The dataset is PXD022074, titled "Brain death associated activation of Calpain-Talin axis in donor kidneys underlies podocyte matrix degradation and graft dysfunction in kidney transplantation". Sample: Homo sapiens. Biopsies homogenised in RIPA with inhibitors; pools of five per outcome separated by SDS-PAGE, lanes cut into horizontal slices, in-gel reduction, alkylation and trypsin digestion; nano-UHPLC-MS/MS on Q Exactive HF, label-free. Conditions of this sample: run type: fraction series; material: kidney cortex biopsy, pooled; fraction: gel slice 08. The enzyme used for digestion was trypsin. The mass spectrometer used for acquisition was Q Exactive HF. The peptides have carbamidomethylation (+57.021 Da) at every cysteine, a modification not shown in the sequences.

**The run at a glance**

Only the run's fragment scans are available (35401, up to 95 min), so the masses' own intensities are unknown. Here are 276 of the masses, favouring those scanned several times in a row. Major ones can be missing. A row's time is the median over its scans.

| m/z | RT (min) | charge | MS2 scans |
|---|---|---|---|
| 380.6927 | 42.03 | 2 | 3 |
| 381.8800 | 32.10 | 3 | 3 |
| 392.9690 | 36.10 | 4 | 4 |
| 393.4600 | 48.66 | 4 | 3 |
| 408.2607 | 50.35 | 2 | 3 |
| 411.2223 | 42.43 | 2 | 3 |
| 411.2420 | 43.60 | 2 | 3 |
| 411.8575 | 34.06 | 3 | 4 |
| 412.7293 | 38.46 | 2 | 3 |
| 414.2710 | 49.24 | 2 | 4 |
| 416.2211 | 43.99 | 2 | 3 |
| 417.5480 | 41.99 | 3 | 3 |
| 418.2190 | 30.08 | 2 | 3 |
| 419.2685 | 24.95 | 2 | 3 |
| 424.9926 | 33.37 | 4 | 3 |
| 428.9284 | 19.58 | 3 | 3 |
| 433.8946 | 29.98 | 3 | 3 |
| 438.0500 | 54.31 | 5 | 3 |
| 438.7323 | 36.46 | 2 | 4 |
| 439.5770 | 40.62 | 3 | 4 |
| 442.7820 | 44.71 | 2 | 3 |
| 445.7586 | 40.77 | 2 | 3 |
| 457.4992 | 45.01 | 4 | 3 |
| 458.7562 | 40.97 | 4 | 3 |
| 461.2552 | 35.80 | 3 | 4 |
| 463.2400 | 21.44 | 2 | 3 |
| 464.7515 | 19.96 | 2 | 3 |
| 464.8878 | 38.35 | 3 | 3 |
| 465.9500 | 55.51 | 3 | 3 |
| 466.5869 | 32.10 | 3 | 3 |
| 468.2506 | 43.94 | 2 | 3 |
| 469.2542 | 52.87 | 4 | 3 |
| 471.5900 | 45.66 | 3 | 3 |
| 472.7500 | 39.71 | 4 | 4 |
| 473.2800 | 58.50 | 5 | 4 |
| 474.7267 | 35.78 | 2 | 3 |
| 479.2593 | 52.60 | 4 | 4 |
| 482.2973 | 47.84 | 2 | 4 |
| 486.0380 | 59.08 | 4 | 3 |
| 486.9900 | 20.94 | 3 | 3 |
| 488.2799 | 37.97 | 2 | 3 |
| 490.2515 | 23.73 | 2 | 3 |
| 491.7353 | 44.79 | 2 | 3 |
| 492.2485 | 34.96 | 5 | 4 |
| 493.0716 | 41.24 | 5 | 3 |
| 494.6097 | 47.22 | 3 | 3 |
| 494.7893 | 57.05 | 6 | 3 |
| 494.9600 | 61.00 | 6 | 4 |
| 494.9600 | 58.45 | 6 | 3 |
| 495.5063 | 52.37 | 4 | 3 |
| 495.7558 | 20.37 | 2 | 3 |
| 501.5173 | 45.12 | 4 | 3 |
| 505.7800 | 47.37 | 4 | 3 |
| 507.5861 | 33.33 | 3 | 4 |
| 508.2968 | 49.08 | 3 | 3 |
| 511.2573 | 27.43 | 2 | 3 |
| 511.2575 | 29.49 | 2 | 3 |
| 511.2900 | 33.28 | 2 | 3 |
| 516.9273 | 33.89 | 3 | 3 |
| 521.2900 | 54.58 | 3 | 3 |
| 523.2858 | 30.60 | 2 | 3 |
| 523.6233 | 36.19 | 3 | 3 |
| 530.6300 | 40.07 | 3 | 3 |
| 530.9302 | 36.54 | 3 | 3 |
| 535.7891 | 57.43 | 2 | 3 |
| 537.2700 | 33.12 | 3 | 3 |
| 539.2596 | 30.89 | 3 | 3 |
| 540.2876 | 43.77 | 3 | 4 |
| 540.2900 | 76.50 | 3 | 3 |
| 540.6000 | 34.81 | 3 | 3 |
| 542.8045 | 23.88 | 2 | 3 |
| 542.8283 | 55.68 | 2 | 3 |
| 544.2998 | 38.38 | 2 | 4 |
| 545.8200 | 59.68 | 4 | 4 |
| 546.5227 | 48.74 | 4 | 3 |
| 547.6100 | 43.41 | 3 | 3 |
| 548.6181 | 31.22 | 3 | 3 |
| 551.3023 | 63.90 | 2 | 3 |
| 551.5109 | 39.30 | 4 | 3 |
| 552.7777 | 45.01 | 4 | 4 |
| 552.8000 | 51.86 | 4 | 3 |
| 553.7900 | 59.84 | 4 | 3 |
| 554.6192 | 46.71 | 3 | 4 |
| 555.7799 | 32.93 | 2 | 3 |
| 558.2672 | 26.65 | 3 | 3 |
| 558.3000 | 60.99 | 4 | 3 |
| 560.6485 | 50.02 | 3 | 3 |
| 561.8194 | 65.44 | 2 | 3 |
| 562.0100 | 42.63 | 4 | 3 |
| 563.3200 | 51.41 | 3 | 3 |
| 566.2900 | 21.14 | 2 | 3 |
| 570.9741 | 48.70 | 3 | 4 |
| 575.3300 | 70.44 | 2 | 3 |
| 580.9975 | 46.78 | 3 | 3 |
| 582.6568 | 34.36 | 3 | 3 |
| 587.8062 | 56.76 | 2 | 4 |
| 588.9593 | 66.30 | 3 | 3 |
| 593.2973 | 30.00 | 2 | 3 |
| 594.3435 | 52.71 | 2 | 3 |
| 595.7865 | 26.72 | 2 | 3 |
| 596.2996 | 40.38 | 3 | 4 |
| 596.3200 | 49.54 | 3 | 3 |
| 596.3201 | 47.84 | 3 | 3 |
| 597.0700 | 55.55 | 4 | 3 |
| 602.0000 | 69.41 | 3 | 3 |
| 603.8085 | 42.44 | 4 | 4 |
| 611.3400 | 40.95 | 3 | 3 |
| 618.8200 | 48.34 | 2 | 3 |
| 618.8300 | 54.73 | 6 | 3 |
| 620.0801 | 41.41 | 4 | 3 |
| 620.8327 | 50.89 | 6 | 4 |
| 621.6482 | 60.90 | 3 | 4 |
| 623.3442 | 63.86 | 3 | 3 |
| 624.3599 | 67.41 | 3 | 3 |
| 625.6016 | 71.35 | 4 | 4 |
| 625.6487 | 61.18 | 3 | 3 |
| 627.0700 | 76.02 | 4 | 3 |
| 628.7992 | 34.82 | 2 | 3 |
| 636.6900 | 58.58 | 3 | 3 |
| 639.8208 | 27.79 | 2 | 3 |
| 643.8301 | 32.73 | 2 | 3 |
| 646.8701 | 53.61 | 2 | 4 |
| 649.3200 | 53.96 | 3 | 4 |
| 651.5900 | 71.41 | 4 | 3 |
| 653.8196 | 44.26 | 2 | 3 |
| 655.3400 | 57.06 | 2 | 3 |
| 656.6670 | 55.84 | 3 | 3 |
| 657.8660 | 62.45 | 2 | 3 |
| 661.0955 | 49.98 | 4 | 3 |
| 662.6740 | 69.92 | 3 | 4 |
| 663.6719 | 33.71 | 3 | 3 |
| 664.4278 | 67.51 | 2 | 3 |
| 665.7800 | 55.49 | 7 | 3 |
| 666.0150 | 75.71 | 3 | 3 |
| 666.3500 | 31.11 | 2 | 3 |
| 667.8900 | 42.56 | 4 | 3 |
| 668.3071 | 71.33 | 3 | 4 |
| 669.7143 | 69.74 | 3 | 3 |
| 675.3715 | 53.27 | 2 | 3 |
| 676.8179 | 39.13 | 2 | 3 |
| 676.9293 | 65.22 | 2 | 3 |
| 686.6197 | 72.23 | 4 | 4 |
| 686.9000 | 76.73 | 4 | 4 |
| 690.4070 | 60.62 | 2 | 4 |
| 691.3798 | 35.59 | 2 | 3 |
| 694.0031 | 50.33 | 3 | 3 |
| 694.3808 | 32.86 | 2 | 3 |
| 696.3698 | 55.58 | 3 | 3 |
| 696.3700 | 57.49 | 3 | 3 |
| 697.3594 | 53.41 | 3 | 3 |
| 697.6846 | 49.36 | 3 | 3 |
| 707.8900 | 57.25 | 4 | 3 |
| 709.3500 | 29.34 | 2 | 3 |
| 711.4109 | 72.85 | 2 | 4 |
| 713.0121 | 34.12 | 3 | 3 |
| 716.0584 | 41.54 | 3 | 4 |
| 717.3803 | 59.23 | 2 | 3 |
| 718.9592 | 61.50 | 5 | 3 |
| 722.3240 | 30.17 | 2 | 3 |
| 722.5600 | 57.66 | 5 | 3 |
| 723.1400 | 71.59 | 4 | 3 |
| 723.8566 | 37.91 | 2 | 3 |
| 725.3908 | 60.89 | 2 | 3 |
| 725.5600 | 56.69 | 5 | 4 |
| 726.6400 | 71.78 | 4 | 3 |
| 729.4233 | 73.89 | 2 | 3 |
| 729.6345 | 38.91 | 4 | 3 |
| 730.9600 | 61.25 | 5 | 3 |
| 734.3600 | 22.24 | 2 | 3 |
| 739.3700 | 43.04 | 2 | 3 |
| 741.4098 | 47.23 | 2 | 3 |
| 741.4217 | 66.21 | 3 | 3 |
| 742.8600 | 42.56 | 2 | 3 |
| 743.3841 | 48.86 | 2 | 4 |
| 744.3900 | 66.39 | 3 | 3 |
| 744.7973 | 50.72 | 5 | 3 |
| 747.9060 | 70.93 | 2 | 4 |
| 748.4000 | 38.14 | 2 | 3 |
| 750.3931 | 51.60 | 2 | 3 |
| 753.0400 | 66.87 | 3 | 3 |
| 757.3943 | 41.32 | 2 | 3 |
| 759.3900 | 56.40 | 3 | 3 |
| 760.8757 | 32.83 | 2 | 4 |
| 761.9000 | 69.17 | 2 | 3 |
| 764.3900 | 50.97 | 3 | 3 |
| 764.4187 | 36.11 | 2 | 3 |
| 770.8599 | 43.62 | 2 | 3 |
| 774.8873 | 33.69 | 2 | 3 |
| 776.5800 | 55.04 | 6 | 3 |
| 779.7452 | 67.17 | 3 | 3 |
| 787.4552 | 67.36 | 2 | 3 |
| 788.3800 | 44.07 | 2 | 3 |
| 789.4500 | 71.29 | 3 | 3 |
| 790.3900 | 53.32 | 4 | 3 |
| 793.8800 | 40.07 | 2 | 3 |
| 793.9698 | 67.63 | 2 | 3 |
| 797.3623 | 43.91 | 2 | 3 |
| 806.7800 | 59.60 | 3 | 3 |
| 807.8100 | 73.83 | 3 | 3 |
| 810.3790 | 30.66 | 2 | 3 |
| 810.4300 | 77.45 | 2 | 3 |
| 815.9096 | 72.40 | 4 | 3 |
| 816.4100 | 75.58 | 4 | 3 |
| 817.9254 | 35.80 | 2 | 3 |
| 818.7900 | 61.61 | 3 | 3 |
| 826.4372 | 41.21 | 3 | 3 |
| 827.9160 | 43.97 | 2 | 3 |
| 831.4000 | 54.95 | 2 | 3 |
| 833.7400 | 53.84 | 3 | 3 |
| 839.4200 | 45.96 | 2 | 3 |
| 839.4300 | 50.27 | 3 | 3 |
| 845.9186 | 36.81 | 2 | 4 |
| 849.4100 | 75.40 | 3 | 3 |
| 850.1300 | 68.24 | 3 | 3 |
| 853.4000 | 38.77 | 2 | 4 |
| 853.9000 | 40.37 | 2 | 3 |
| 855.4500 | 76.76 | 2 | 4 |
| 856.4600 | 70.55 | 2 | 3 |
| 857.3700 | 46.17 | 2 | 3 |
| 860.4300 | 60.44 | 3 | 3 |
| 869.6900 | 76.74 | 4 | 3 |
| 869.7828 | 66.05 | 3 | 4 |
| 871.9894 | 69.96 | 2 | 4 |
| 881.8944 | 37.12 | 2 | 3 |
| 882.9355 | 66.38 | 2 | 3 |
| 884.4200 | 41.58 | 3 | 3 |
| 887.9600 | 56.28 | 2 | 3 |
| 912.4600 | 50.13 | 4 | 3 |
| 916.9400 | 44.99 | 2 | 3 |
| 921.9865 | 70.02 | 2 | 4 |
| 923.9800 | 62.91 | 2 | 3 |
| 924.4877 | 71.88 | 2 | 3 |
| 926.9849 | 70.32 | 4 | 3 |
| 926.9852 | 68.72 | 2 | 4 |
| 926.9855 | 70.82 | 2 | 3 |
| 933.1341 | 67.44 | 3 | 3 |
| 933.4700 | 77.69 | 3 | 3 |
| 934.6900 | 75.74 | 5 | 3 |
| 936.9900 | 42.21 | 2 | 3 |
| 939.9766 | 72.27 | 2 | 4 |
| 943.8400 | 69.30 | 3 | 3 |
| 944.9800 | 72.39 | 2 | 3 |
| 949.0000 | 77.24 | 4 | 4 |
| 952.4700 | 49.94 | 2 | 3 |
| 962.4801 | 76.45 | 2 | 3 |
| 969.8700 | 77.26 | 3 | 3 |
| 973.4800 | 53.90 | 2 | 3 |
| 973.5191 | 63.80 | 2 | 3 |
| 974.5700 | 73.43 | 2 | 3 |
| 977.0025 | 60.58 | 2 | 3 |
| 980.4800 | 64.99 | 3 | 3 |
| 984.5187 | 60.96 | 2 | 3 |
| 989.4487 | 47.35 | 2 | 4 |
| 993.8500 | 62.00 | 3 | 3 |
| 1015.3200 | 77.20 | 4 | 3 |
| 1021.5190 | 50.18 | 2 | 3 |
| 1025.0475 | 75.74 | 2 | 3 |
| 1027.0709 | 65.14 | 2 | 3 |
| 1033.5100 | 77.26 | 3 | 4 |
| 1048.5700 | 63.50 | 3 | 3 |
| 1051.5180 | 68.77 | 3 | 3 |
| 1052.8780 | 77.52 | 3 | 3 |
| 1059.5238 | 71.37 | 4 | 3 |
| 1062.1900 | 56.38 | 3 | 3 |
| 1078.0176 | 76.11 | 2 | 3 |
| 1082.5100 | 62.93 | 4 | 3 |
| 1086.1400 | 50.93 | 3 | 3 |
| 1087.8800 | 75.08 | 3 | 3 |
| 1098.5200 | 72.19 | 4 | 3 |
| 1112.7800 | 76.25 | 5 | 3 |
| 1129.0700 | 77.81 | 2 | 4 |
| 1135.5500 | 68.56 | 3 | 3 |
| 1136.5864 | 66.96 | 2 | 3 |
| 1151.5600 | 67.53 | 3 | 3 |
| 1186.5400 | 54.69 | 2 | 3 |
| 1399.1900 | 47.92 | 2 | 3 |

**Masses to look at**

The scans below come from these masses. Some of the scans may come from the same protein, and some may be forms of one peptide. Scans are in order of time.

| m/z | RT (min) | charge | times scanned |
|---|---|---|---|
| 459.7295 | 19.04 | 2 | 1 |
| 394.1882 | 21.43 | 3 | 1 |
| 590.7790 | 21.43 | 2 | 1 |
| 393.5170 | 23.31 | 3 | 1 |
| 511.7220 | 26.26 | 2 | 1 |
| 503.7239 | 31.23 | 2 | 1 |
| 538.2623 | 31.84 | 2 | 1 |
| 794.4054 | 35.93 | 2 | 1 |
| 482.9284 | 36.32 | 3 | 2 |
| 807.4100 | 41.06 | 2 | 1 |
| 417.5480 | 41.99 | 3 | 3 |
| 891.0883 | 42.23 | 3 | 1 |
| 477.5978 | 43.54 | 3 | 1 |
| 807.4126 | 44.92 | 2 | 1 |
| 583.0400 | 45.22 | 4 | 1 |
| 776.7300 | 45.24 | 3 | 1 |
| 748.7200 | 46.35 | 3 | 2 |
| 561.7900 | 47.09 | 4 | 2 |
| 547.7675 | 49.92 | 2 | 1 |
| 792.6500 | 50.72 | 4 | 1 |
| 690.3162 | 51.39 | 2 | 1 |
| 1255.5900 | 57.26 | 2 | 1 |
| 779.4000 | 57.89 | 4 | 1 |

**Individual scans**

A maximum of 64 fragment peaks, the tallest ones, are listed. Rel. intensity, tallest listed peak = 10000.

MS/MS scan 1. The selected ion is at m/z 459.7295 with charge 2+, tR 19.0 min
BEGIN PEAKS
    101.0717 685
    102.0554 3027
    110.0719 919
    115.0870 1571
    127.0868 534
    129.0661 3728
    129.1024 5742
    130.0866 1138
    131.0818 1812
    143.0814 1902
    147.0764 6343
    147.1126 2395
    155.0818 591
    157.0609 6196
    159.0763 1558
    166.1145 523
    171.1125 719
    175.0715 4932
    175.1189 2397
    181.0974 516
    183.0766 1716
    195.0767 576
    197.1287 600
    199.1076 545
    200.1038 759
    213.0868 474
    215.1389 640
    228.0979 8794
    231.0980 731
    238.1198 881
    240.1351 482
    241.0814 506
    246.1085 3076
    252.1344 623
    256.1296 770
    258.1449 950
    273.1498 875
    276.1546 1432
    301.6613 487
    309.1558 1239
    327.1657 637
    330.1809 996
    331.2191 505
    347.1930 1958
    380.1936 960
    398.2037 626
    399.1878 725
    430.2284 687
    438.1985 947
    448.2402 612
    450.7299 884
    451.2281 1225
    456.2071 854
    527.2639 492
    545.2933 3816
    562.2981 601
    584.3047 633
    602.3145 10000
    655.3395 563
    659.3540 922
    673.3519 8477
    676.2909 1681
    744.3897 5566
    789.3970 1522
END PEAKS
Call: SSAAGPTAEK
Est. probability: 0.99
Assigned peaks: 101.0717 internal AG-CO, 102.0554 imm. E, 115.0870 internal AA-CO, 127.0868 internal GP-CO, 129.0661 internal AG, 129.1024 y1-H2O, 130.0866 y1-NH3, 131.0818 internal SA-CO, 143.0814 internal AA, 147.0764 a2, 147.1126 y1, 155.0818 internal GP, 157.0609 b2-H2O, 159.0763 internal SA, 171.1125 internal PT-CO, 175.0715 b2, 181.0974 internal PT-H2O, 199.1076 internal PT, 200.1038 internal AAG, 228.0979 b3-H2O, 238.1198 internal GPT-H2O, 246.1085 b3, 256.1296 internal GPT, 258.1449 y2-H2O, 273.1498 y5^2+, 276.1546 y2, 301.6613 y6^2+, 327.1657 internal AGPT, 347.1930 y3, 399.1878 internal PTAE, 430.2284 y4-H2O, 448.2402 y4, 450.7299 p-H2O^2+, 545.2933 y5, 584.3047 y6-H2O, 602.3145 y6, 655.3395 y7-H2O, 673.3519 y7, 744.3897 y8

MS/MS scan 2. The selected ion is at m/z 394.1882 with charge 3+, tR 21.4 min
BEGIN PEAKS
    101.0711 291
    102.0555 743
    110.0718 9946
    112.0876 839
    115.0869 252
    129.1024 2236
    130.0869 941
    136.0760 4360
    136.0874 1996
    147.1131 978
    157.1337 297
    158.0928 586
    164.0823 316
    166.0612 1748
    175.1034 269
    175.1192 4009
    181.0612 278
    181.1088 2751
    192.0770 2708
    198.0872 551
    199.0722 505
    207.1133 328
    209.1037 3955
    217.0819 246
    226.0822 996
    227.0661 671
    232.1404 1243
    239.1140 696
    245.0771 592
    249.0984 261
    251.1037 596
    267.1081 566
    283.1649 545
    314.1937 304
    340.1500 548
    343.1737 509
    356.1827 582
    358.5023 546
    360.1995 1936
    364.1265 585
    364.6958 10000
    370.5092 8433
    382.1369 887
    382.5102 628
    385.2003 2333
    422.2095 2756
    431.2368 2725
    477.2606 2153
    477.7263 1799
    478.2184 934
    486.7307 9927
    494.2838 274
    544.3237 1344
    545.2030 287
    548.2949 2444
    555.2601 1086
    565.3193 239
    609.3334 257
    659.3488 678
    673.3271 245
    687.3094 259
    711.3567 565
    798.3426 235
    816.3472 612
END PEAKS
Call: AHEDYAYRR
Est. probability: 0.99
Assigned peaks: 102.0555 imm. E, 110.0718 imm. H, 112.0876 imm. R-NH3, 136.0760 imm. Y, 158.0928 y1-NH3, 175.1192 y1, 181.1088 a2, 209.1037 b2, 217.0819 internal ED-CO, 227.0661 internal ED-H2O, 239.1140 internal HE-CO, 245.0771 internal ED, 249.0984 internal HE-H2O, 267.1081 internal HE, 283.1649 y4^2+, 314.1937 y2-NH3, 356.1827 y5-NH3^2+, 364.1265 internal HED-H2O, 364.6958 y5^2+, 370.5092 y8^3+, 382.1369 internal HED, 422.2095 y6^2+, 477.2606 y3-NH3, 477.7263 y7-H2O^2+, 478.2184 y7-NH3^2+, 486.7307 y7^2+, 494.2838 y3, 545.2030 internal HEDY, 548.2949 y4-NH3, 555.2601 y8^2+, 565.3193 y4, 711.3567 y5-NH3

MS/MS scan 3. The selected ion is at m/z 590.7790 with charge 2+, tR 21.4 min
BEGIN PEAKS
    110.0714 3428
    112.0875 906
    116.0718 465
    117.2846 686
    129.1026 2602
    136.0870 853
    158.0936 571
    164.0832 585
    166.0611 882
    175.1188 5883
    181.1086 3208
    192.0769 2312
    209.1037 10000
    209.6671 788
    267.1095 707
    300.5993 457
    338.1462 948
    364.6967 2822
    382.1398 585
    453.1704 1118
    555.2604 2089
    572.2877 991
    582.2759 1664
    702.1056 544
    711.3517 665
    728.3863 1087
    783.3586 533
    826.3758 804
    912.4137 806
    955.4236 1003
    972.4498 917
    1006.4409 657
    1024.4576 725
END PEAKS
The same neutral mass as scan 2, in a different charge state and at about the same time. The peaks in common include scan 2's b2, y1, y5^2+ and y8^2+.
Call: AHEDYAYRR
Est. probability: 0.99
Assigned peaks: 110.0714 imm. H, 112.0875 imm. R-NH3, 158.0936 y1-NH3, 175.1188 y1, 181.1086 a2, 209.1037 b2, 267.1095 internal HE, 338.1462 b3, 364.6967 y5^2+, 453.1704 b4, 555.2604 y8^2+, 711.3517 y5-NH3, 728.3863 y5, 826.3758 y6-NH3, 955.4236 y7-NH3, 972.4498 y7, 1006.4409 b8

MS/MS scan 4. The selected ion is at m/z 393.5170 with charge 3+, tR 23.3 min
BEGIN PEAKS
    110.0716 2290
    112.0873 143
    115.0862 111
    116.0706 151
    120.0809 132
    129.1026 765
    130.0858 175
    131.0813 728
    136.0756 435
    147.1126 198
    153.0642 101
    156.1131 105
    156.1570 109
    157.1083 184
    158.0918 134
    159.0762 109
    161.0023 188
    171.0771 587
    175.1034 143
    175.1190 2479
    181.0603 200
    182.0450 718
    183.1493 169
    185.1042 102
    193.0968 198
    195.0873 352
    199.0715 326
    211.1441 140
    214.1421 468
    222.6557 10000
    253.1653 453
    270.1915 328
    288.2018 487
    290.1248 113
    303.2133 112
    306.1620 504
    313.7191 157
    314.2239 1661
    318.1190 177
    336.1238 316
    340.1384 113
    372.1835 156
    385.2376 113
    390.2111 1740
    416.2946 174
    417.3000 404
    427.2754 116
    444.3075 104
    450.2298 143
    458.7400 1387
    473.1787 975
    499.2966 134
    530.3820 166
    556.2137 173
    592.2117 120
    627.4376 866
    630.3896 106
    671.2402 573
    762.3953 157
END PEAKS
Call: DM[+15.9949]HGYDIRR
Est. probability: 0.85
Assigned peaks: 110.0716 imm. H, 112.0873 imm. R-NH3, 136.0756 imm. Y, 157.1083 y1-H2O, 158.0918 y1-NH3, 175.1190 y1, 195.0873 internal HG, 199.0715 b2-CH4SO, 214.1421 y3-NH3^2+, 222.6557 y3^2+, 270.1915 internal IR, 306.1620 y7^3+, 372.1835 p-CH4SO^3+, 390.2111 y6^2+, 427.2754 y3-NH3, 444.3075 y3, 450.2298 y7-NH3^2+, 458.7400 y7^2+, 473.1787 internal HGYD, 556.2137 b5-CH4SO, 671.2402 b6-CH4SO, 762.3953 y6-NH3

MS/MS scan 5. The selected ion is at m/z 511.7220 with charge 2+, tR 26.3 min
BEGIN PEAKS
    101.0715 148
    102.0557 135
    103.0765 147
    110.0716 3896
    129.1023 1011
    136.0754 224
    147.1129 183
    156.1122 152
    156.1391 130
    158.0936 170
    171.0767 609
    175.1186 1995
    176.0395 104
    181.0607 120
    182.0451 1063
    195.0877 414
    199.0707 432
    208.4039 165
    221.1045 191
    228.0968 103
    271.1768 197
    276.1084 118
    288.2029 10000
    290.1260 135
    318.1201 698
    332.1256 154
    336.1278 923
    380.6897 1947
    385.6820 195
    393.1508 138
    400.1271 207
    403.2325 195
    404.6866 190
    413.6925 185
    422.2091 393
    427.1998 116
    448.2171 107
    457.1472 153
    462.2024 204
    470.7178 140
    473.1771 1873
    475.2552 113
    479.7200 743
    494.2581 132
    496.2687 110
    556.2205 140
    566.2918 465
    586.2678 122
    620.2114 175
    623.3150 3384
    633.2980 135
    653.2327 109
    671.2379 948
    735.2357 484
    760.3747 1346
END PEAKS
Relative to scan 4, the neutral mass is about 156.10 Da lighter. The peaks in common include scan 4's y1. Moved by the same mass, divided by the ion's charge: scan 4's y3 to 288.2029 (y2 here), y7^2+ to 380.6897 (y6^2+ here).
Call: DM[+15.9949]HGYDIR
Est. probability: 0.99
Assigned peaks: 110.0716 imm. H, 136.0754 imm. Y, 158.0936 y1-NH3, 175.1186 y1, 195.0877 internal HG, 199.0707 b2-CH4SO, 271.1768 y2-NH3, 288.2029 y2, 336.1278 b3-CH4SO, 380.6897 y6^2+, 393.1508 b4-CH4SO, 400.1271 b3, 403.2325 y3, 457.1472 b4, 473.1771 internal HGYD, 479.7200 p-CH4SO^2+, 566.2918 y4, 620.2114 b5, 623.3150 y5, 671.2379 b6-CH4SO, 735.2357 b6, 760.3747 y6

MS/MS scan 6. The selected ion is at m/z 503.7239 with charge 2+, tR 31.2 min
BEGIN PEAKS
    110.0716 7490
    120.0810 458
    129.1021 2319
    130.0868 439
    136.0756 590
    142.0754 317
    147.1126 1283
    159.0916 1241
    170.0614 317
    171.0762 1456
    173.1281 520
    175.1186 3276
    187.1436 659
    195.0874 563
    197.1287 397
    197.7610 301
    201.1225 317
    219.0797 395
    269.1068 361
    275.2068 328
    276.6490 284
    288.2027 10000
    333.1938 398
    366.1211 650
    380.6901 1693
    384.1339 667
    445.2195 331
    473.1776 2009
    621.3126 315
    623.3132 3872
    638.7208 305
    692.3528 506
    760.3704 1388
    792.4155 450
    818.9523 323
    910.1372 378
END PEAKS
Relative to scan 5, this peptide measures about 16.00 Da lighter. Recurring here: that scan's y1, y2, y5, y6 and y6^2+. Shifted by that mass: that scan's b3 to 384.1339.
Call: DMHGYDIR
Est. probability: 0.95
Assigned peaks: 110.0716 imm. H, 136.0756 imm. Y, 175.1186 y1, 195.0874 internal HG, 219.0797 a2, 269.1068 internal MH, 288.2027 y2, 366.1211 b3-H2O, 380.6901 y6^2+, 384.1339 b3, 473.1776 internal HGYD, 623.3132 y5, 760.3704 y6

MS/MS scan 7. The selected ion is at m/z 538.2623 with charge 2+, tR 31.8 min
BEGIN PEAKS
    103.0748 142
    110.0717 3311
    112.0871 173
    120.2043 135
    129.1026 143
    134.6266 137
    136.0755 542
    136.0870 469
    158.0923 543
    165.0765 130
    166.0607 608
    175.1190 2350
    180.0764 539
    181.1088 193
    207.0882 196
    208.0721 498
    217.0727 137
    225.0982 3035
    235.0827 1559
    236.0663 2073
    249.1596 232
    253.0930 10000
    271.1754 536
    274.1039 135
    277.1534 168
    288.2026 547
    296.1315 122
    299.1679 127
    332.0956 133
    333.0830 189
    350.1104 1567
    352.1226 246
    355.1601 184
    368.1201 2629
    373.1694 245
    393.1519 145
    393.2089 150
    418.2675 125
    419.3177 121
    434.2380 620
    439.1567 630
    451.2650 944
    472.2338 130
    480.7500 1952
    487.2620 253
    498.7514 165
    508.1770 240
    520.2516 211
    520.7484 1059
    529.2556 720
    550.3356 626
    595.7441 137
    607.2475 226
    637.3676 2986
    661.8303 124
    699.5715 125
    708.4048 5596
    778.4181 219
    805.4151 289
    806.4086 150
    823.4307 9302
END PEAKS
Call: DHDASVYLR
Est. probability: 0.99
Assigned peaks: 110.0717 imm. H, 112.0871 imm. R-NH3, 136.0755 imm. Y, 158.0923 y1-NH3, 175.1190 y1, 225.0982 a2, 235.0827 b2-H2O, 249.1596 internal YL-CO, 253.0930 b2, 271.1754 y2-NH3, 274.1039 internal DAS, 277.1534 internal YL, 288.2026 y2, 350.1104 b3-H2O, 368.1201 b3, 373.1694 internal DASV, 434.2380 y3-NH3, 439.1567 b4, 451.2650 y3, 472.2338 y8-NH3^2+, 480.7500 y8^2+, 508.1770 b5-H2O, 529.2556 p-H2O^2+, 550.3356 y4, 607.2475 b6-H2O, 637.3676 y5, 708.4048 y6, 805.4151 y7-H2O, 806.4086 y7-NH3, 823.4307 y7

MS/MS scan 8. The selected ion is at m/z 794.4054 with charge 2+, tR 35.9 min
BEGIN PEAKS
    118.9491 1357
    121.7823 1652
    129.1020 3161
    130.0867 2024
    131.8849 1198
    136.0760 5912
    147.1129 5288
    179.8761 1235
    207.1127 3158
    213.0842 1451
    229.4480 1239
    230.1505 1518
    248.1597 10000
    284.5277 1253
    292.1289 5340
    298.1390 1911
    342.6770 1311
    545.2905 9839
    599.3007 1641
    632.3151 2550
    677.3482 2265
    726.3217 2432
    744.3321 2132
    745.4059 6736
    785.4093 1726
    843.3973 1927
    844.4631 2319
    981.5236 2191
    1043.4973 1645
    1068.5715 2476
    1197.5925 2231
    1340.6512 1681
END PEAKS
Call: AYGVESHVLSPAETK
Est. probability: 0.99
Assigned peaks: 129.1020 y1-H2O, 130.0867 y1-NH3, 136.0760 imm. Y, 147.1129 y1, 207.1127 a2, 230.1505 y2-H2O, 248.1597 y2, 292.1289 b3, 298.1390 internal PAE, 545.2905 y5, 599.3007 y11^2+, 632.3151 y6, 677.3482 y13^2+, 726.3217 b7-H2O, 744.3321 b7, 745.4059 y7, 785.4093 p-H2O^2+, 843.3973 b8, 844.4631 y8, 981.5236 y9, 1043.4973 b10, 1068.5715 y10, 1197.5925 y11, 1340.6512 b13

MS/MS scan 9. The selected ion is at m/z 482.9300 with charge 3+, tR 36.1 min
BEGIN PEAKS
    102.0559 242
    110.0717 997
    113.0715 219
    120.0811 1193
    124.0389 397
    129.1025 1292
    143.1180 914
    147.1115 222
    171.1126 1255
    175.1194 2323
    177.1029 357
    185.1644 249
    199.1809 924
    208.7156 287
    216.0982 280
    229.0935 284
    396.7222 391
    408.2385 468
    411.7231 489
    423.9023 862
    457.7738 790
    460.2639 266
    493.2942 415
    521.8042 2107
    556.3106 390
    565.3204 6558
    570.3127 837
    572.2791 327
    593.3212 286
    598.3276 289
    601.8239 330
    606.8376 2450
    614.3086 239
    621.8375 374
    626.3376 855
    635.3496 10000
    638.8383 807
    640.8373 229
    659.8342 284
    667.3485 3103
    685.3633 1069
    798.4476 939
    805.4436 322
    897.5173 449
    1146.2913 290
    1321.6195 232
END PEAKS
Call: LGM[+15.9949]SGAVLLERER
Est. probability: 0.99
Assigned peaks: 102.0559 imm. E, 143.1180 a2, 171.1126 b2, 175.1194 y1, 216.0982 internal SGA, 408.2385 y6^2+, 457.7738 y7^2+, 460.2639 y3, 493.2942 y8^2+, 521.8042 y9^2+, 556.3106 y10-H2O^2+, 565.3204 y10^2+, 572.2791 y4-NH3, 606.8376 y11-CH4SO^2+, 635.3496 y12-CH4SO^2+, 638.8383 y11^2+, 667.3485 y12^2+, 685.3633 y5-NH3, 798.4476 y6-NH3, 897.5173 y7-NH3

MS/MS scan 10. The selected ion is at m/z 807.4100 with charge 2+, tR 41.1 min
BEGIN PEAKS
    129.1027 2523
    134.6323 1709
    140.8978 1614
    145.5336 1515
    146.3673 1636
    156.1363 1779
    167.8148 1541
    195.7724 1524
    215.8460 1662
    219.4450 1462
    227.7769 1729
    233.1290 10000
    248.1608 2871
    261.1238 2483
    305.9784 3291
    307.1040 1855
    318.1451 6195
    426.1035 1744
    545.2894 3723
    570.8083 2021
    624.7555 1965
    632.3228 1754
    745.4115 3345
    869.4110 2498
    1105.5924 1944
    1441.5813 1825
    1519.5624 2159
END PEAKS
Call: [+26.0157]-AYGVESHVLSPAETK
Est. probability: 0.35
Assigned peaks: 129.1027 y1-H2O, 233.1290 a2, 248.1608 y2, 261.1238 b2, 318.1451 b3, 545.2894 y5, 632.3228 y6, 745.4115 y7, 869.4110 b8

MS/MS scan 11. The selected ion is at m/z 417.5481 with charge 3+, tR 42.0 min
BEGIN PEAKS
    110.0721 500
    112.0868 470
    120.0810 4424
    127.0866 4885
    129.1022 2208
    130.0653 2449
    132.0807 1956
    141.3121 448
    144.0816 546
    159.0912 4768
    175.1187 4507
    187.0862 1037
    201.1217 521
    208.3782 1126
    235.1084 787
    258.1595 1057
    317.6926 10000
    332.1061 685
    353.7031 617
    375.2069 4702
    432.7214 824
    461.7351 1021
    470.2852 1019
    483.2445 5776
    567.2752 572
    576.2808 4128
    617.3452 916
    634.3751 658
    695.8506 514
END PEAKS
Call: VWTDDFGVRR
Est. probability: 0.99
Assigned peaks: 112.0868 imm. R-NH3, 120.0810 imm. F, 159.0912 imm. W, 175.1187 y1, 258.1595 a2, 317.6926 y5^2+, 332.1061 internal TDD, 375.2069 y6^2+, 432.7214 y7^2+, 470.2852 y4-NH3, 483.2445 y8^2+, 567.2752 y9-H2O^2+, 576.2808 y9^2+, 617.3452 y5-NH3, 634.3751 y5

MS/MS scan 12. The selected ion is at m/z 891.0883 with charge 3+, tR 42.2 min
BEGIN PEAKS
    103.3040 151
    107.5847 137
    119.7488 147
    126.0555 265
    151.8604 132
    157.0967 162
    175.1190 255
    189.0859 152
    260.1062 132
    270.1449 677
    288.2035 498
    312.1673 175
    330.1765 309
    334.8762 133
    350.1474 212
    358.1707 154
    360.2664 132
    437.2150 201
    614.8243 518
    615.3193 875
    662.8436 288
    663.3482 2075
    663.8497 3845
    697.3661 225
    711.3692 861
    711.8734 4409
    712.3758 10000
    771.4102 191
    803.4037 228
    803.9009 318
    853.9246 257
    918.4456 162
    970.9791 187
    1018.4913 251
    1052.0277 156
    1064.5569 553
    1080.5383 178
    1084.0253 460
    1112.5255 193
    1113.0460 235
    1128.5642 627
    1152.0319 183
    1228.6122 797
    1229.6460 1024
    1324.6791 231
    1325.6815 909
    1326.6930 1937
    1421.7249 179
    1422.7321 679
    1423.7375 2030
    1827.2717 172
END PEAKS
Call: STVCGPESFTPDHKPLM[+15.9949]GEAPELR
Est. probability: 0.90
Assigned peaks: 175.1190 y1, 189.0859 b2, 270.1449 b3-H2O, 288.2035 y2, 697.3661 y12^2+, 771.4102 y7, 803.4037 y14^2+, 803.9009 y14^2+ isotope, 853.9246 y15^2+, 918.4456 y8, 970.9791 y17^2+, 1052.0277 y19-CH4SO^2+, 1080.5383 y20-CH4SO^2+, 1084.0253 y19^2+, 1112.5255 y20^2+, 1128.5642 y10

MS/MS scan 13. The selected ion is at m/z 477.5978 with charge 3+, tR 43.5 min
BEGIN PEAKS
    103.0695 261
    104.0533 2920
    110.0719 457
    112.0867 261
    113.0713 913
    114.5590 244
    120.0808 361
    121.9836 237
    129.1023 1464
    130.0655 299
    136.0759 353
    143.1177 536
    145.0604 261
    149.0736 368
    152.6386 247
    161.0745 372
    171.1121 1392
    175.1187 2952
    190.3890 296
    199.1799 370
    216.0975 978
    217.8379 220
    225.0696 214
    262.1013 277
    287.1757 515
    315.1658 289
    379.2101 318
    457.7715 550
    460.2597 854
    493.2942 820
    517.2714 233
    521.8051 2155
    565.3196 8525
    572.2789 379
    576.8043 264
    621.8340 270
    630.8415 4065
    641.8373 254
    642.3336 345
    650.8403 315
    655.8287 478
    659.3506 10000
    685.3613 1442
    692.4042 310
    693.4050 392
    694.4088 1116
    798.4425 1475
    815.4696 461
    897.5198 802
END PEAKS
Compared with scan 9, this peptide measures about 16.00 Da lighter. Recurring here: scan 9's b2, y1, y3, y7^2+, y8^2+, y9^2+ and y10^2+. Shifted by that mass, divided by the ion's charge: that scan's y11^2+ to 630.8415, y12^2+ to 659.3506.
Call: LGMSGAVLLERER
Est. probability: 0.99
Assigned peaks: 104.0533 imm. M, 112.0867 imm. R-NH3, 143.1177 a2, 145.0604 internal SG, 171.1121 b2, 175.1187 y1, 216.0975 internal SGA, 315.1658 internal SGAV, 457.7715 y7^2+, 460.2597 y3, 493.2942 y8^2+, 521.8051 y9^2+, 565.3196 y10^2+, 572.2789 y4-NH3, 621.8340 y11-H2O^2+, 630.8415 y11^2+, 650.8403 y12-NH3^2+, 659.3506 y12^2+, 685.3613 y5-NH3, 798.4425 y6-NH3, 815.4696 y6, 897.5198 y7-NH3

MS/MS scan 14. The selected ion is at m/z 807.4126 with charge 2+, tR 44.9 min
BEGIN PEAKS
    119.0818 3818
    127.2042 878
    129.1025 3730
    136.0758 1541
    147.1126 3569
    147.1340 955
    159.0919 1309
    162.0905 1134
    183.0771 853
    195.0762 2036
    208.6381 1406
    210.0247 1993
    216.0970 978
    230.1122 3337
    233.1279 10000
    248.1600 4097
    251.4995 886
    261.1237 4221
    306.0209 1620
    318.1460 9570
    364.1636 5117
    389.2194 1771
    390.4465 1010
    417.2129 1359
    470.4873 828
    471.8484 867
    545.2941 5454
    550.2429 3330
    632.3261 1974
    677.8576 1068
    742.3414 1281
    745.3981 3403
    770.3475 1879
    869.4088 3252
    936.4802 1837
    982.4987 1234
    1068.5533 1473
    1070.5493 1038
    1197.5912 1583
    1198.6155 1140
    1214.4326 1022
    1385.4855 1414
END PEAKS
Relative to scan 8, the neutral mass is about 26.01 Da heavier. Recurring here: that scan's y1, y2, y5, y6, y7, y10 and y11. Moved by the same mass: that scan's b3 to 318.1460, b7 to 770.3475, b8 to 869.4088.
Call: [+26.0157]-AYGVESHVLSPAETK
Est. probability: 0.85
Assigned peaks: 129.1025 y1-H2O, 136.0758 imm. Y, 147.1126 y1, 233.1279 a2, 248.1600 y2, 261.1237 b2, 318.1460 b3, 389.2194 a4, 417.2129 b4, 545.2941 y5, 632.3261 y6, 745.3981 y7, 770.3475 b7, 869.4088 b8, 982.4987 b9, 1068.5533 y10, 1197.5912 y11

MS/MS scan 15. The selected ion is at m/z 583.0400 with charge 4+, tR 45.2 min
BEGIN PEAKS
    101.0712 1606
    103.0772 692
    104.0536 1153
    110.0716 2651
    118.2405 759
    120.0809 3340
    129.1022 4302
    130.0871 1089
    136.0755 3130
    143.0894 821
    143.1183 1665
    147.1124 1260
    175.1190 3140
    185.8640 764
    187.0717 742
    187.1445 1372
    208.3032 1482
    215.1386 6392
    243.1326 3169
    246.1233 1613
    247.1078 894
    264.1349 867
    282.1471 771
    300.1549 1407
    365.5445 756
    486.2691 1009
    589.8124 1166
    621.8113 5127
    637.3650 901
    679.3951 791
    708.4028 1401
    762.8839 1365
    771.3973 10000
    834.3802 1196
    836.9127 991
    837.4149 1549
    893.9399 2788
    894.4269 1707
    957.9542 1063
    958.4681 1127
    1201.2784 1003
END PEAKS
Call: IEGIQN[+0.9840]MPNVRDHDASVYLR with an M+1 precursor
Est. probability: 0.70
Other possibilities: IEGIQNMPNVRDHDASVYLR with an M+2 precursor [0.10]; IEGIQ[+0.9840]NMPNVRDHDASVYLR with an M+1 precursor [0.10]
A deamidated peptide is hard to tell from a heavier isotope of the unmodified one.
Assigned peaks (best match): 101.0712 imm. Q, 104.0536 imm. M, 110.0716 imm. H, 136.0755 imm. Y, 175.1190 y1, 187.0717 internal EG, 215.1386 a2, 243.1326 b2, 282.1471 b3-H2O, 300.1549 b3, 637.3650 y5, 708.4028 y6, 762.8839 y13-NH3^2+, 771.3973 y13^2+, 836.9127 y14^2+, 837.4149 y14^2+ isotope, 894.4269 y15^2+

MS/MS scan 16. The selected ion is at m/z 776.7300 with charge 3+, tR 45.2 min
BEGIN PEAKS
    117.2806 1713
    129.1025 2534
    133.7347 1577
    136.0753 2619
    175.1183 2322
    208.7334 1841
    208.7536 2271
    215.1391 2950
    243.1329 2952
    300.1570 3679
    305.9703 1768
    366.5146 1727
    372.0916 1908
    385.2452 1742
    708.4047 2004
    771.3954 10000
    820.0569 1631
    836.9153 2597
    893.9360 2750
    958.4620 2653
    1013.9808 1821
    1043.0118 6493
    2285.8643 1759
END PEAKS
Call: IEGIQNMPNVRDHDASVYLR with an M+1 precursor
Est. probability: 0.90
Assigned peaks: 136.0753 imm. Y, 175.1183 y1, 215.1391 a2, 243.1329 b2, 300.1570 b3, 708.4047 y6, 771.3954 y13^2+, 836.9153 y14^2+, 893.9360 y15^2+, 1043.0118 y18^2+

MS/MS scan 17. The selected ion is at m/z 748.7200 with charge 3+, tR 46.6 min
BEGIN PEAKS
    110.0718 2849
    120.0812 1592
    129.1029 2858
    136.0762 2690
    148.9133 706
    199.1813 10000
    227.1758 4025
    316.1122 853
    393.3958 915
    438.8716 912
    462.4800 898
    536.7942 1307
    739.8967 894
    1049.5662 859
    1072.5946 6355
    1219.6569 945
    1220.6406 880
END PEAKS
Call: LLADEYTFAFPPHHDTIKK with an M+1 precursor
Est. probability: 0.60
Assigned peaks: 110.0718 imm. H, 120.0812 imm. F, 129.1029 y1-H2O, 136.0762 imm. Y, 199.1813 a2, 227.1758 b2, 316.1122 internal ADE, 536.7942 y9^2+, 1072.5946 y9, 1219.6569 y10

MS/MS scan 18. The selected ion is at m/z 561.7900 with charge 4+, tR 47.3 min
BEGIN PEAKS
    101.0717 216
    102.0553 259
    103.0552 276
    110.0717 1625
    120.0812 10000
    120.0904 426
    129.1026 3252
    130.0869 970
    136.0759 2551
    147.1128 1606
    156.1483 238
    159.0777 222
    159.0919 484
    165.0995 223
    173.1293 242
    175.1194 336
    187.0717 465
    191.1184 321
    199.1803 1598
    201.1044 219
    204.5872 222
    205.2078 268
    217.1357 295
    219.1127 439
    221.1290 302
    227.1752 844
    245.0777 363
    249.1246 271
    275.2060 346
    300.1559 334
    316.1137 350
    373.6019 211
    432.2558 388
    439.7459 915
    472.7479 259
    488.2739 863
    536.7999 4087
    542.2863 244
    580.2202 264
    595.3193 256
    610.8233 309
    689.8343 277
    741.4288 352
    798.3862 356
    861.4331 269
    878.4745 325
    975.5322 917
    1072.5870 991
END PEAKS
Call: LLADEYTFAFPPHHDTIKK with an M+1 precursor
Est. probability: 0.90
Assigned peaks: 102.0553 imm. E, 110.0717 imm. H, 120.0812 imm. F, 129.1026 y1-H2O, 130.0869 y1-NH3, 136.0759 imm. Y, 147.1128 y1, 159.0777 internal AD-CO, 187.0717 internal AD, 191.1184 internal FA-CO, 199.1803 a2, 219.1127 internal FA, 221.1290 internal TF-CO, 227.1752 b2, 245.0777 internal DE, 249.1246 internal TF, 275.2060 y2, 300.1559 internal LAD, 316.1137 internal ADE, 439.7459 y7^2+, 488.2739 y8^2+, 536.7999 y9^2+, 542.2863 b5, 741.4288 y6, 878.4745 y7, 975.5322 y8, 1072.5870 y9

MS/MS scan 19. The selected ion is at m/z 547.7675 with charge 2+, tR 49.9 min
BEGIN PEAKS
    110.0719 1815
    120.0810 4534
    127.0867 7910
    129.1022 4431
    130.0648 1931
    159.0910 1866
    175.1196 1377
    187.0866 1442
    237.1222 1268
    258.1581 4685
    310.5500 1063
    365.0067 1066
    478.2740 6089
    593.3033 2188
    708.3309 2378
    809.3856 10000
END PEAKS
Call: VWTDDFGVR
Est. probability: 0.99
Assigned peaks: 120.0810 imm. F, 159.0910 imm. W, 175.1196 y1, 258.1581 a2, 478.2740 y4, 593.3033 y5, 708.3309 y6, 809.3856 y7

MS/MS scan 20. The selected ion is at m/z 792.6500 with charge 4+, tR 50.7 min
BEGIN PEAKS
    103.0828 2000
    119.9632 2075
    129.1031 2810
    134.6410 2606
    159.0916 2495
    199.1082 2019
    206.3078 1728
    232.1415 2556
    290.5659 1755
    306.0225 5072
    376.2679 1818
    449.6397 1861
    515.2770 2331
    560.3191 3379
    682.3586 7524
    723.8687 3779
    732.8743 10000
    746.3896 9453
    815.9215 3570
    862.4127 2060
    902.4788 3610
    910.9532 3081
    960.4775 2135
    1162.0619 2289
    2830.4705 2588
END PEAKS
Call: RVAGVETQHGSIQTPCVVNCAGVWASAVGR with an M+1 precursor
Est. probability: 0.75
Other possibilities: RVAGVETQHGSIQTPCVVN[+0.9840]CAGVWASAVGR [0.15]
A deamidated peptide is hard to tell from a heavier isotope of the unmodified one.
Assigned peaks (best match): 159.0916 imm. W, 199.1082 internal TP, 232.1415 y2, 560.3191 y6, 682.3586 b13^2+, 723.8687 b14-H2O^2+, 732.8743 b14^2+, 746.3896 y7, 902.4788 y9, 910.9532 b17^2+, 960.4775 b18^2+

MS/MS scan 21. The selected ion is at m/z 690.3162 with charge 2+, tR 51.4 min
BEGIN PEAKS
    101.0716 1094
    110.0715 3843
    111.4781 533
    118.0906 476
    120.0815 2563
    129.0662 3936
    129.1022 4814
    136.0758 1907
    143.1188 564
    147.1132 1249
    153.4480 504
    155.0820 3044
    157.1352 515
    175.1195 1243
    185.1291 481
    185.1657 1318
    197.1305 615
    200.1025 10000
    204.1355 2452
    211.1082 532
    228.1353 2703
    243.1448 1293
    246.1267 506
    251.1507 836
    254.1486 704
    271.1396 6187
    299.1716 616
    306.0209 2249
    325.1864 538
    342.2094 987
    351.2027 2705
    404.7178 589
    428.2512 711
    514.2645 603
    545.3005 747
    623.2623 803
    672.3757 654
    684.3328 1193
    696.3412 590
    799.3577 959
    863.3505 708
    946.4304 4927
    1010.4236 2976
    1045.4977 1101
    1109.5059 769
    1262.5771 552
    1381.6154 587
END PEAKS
Call: GAAAVFDM[+15.9949]SYFGK
Est. probability: 0.99
Assigned peaks: 101.0716 a2, 120.0815 imm. F, 129.0662 b2, 129.1022 y1-H2O, 136.0758 imm. Y, 147.1132 y1, 200.1025 b3, 204.1355 y2, 243.1448 a4, 271.1396 b4, 351.2027 y3, 514.2645 y4, 684.3328 y6-CH4SO, 799.3577 y7-CH4SO, 863.3505 y7, 946.4304 y8-CH4SO, 1010.4236 y8, 1045.4977 y9-CH4SO, 1109.5059 y9

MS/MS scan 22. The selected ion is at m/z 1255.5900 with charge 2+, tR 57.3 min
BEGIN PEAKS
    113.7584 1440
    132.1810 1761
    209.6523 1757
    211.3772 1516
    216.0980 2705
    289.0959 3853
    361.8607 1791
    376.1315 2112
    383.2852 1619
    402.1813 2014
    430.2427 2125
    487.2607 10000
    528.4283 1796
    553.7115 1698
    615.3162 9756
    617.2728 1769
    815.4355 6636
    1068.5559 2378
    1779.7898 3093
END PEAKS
Call: SQCQLIDSSEDLGM[+15.9949]ISIQGPASR with an M+2 precursor
Est. probability: 0.90
Assigned peaks: 216.0980 b2, 289.0959 internal QC, 376.1315 b3, 402.1813 internal CQL, 430.2427 y4, 487.2607 y5, 615.3162 y6, 617.2728 b5, 815.4355 y8

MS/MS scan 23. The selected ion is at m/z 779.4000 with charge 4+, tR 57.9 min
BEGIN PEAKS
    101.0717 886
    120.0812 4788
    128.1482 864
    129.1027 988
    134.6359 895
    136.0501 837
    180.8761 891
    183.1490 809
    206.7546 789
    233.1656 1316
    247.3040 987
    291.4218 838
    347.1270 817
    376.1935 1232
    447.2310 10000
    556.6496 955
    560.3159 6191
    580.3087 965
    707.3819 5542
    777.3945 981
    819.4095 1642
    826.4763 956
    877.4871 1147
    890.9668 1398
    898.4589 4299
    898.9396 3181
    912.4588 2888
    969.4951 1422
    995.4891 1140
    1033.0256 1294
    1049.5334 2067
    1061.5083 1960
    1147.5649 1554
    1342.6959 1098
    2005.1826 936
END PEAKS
Call: VVSRELEEETGLHTGWIQN[+0.9840]GGLFIASNR with an M+1 precursor
Est. probability: 0.90
Assigned peaks: 101.0717 imm. Q, 120.0812 imm. F, 376.1935 y3, 447.2310 y4, 560.3159 y5, 707.3819 y6, 819.4095 b15^2+, 877.4871 y8, 912.4588 b16^2+, 1033.0256 b18^2+, 1049.5334 y10, 1147.5649 b21^2+, 1342.6959 b12

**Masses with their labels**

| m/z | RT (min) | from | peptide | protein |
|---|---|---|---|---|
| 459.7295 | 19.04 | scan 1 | SSAAGPTAEK | SARDH |
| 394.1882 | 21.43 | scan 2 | AHEDYAYRR | SARDH |
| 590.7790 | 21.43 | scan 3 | AHEDYAYRR | SARDH |
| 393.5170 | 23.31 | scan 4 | DM[+15.9949]HGYDIRR | SARDH |
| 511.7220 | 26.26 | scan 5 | DM[+15.9949]HGYDIR | SARDH |
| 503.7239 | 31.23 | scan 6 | DMHGYDIR | SARDH |
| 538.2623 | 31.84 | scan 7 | DHDASVYLR | SARDH |
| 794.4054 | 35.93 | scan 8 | AYGVESHVLSPAETK | SARDH |
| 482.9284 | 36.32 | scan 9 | LGM[+15.9949]SGAVLLERER | SARDH |
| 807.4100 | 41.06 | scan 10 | [+26.0157]-AYGVESHVLSPAETK (only a guess) | SARDH, if the peptide is right |
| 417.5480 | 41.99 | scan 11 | VWTDDFGVRR | SARDH |
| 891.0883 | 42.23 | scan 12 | STVCGPESFTPDHKPLM[+15.9949]GEAPELR | SARDH |
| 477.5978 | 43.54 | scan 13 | LGMSGAVLLERER | SARDH |
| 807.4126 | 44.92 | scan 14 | [+26.0157]-AYGVESHVLSPAETK | SARDH |
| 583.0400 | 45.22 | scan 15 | IEGIQN[+0.9840]MPNVRDHDASVYLR with an M+1 precursor (uncertain) | SARDH |
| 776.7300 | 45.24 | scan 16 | IEGIQNMPNVRDHDASVYLR with an M+1 precursor | SARDH |
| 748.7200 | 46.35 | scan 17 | LLADEYTFAFPPHHDTIKK with an M+1 precursor (uncertain) | SARDH, if the peptide is right |
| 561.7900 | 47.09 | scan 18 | LLADEYTFAFPPHHDTIKK with an M+1 precursor | SARDH |
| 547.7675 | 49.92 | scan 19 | VWTDDFGVR | SARDH |
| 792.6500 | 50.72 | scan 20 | RVAGVETQHGSIQTPCVVNCAGVWASAVGR with an M+1 precursor (uncertain) | SARDH |
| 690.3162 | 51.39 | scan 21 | GAAAVFDM[+15.9949]SYFGK | SARDH |
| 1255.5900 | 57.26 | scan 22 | SQCQLIDSSEDLGM[+15.9949]ISIQGPASR with an M+2 precursor | SARDH |
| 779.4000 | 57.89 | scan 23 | VVSRELEEETGLHTGWIQN[+0.9840]GGLFIASNR with an M+1 precursor | SARDH |

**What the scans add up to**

- Scans 1, 2, 3, 4, 5, 6, 7, 8, 9, 11, 12, 13, 14, 15, 16, 18, 19, 20, 21, 22 and 23: 16 peptides of Sarcosine dehydrogenase, mitochondrial (SARDH, Q9UL12). These scans cover residues 29-38, 88-100, 132-159, 174-188, 242-280, 301-320, 378-401, 436-444, 532-559, 566-578 and 669-691 of its 918 residues. Scans 10 and 17 may belong here too.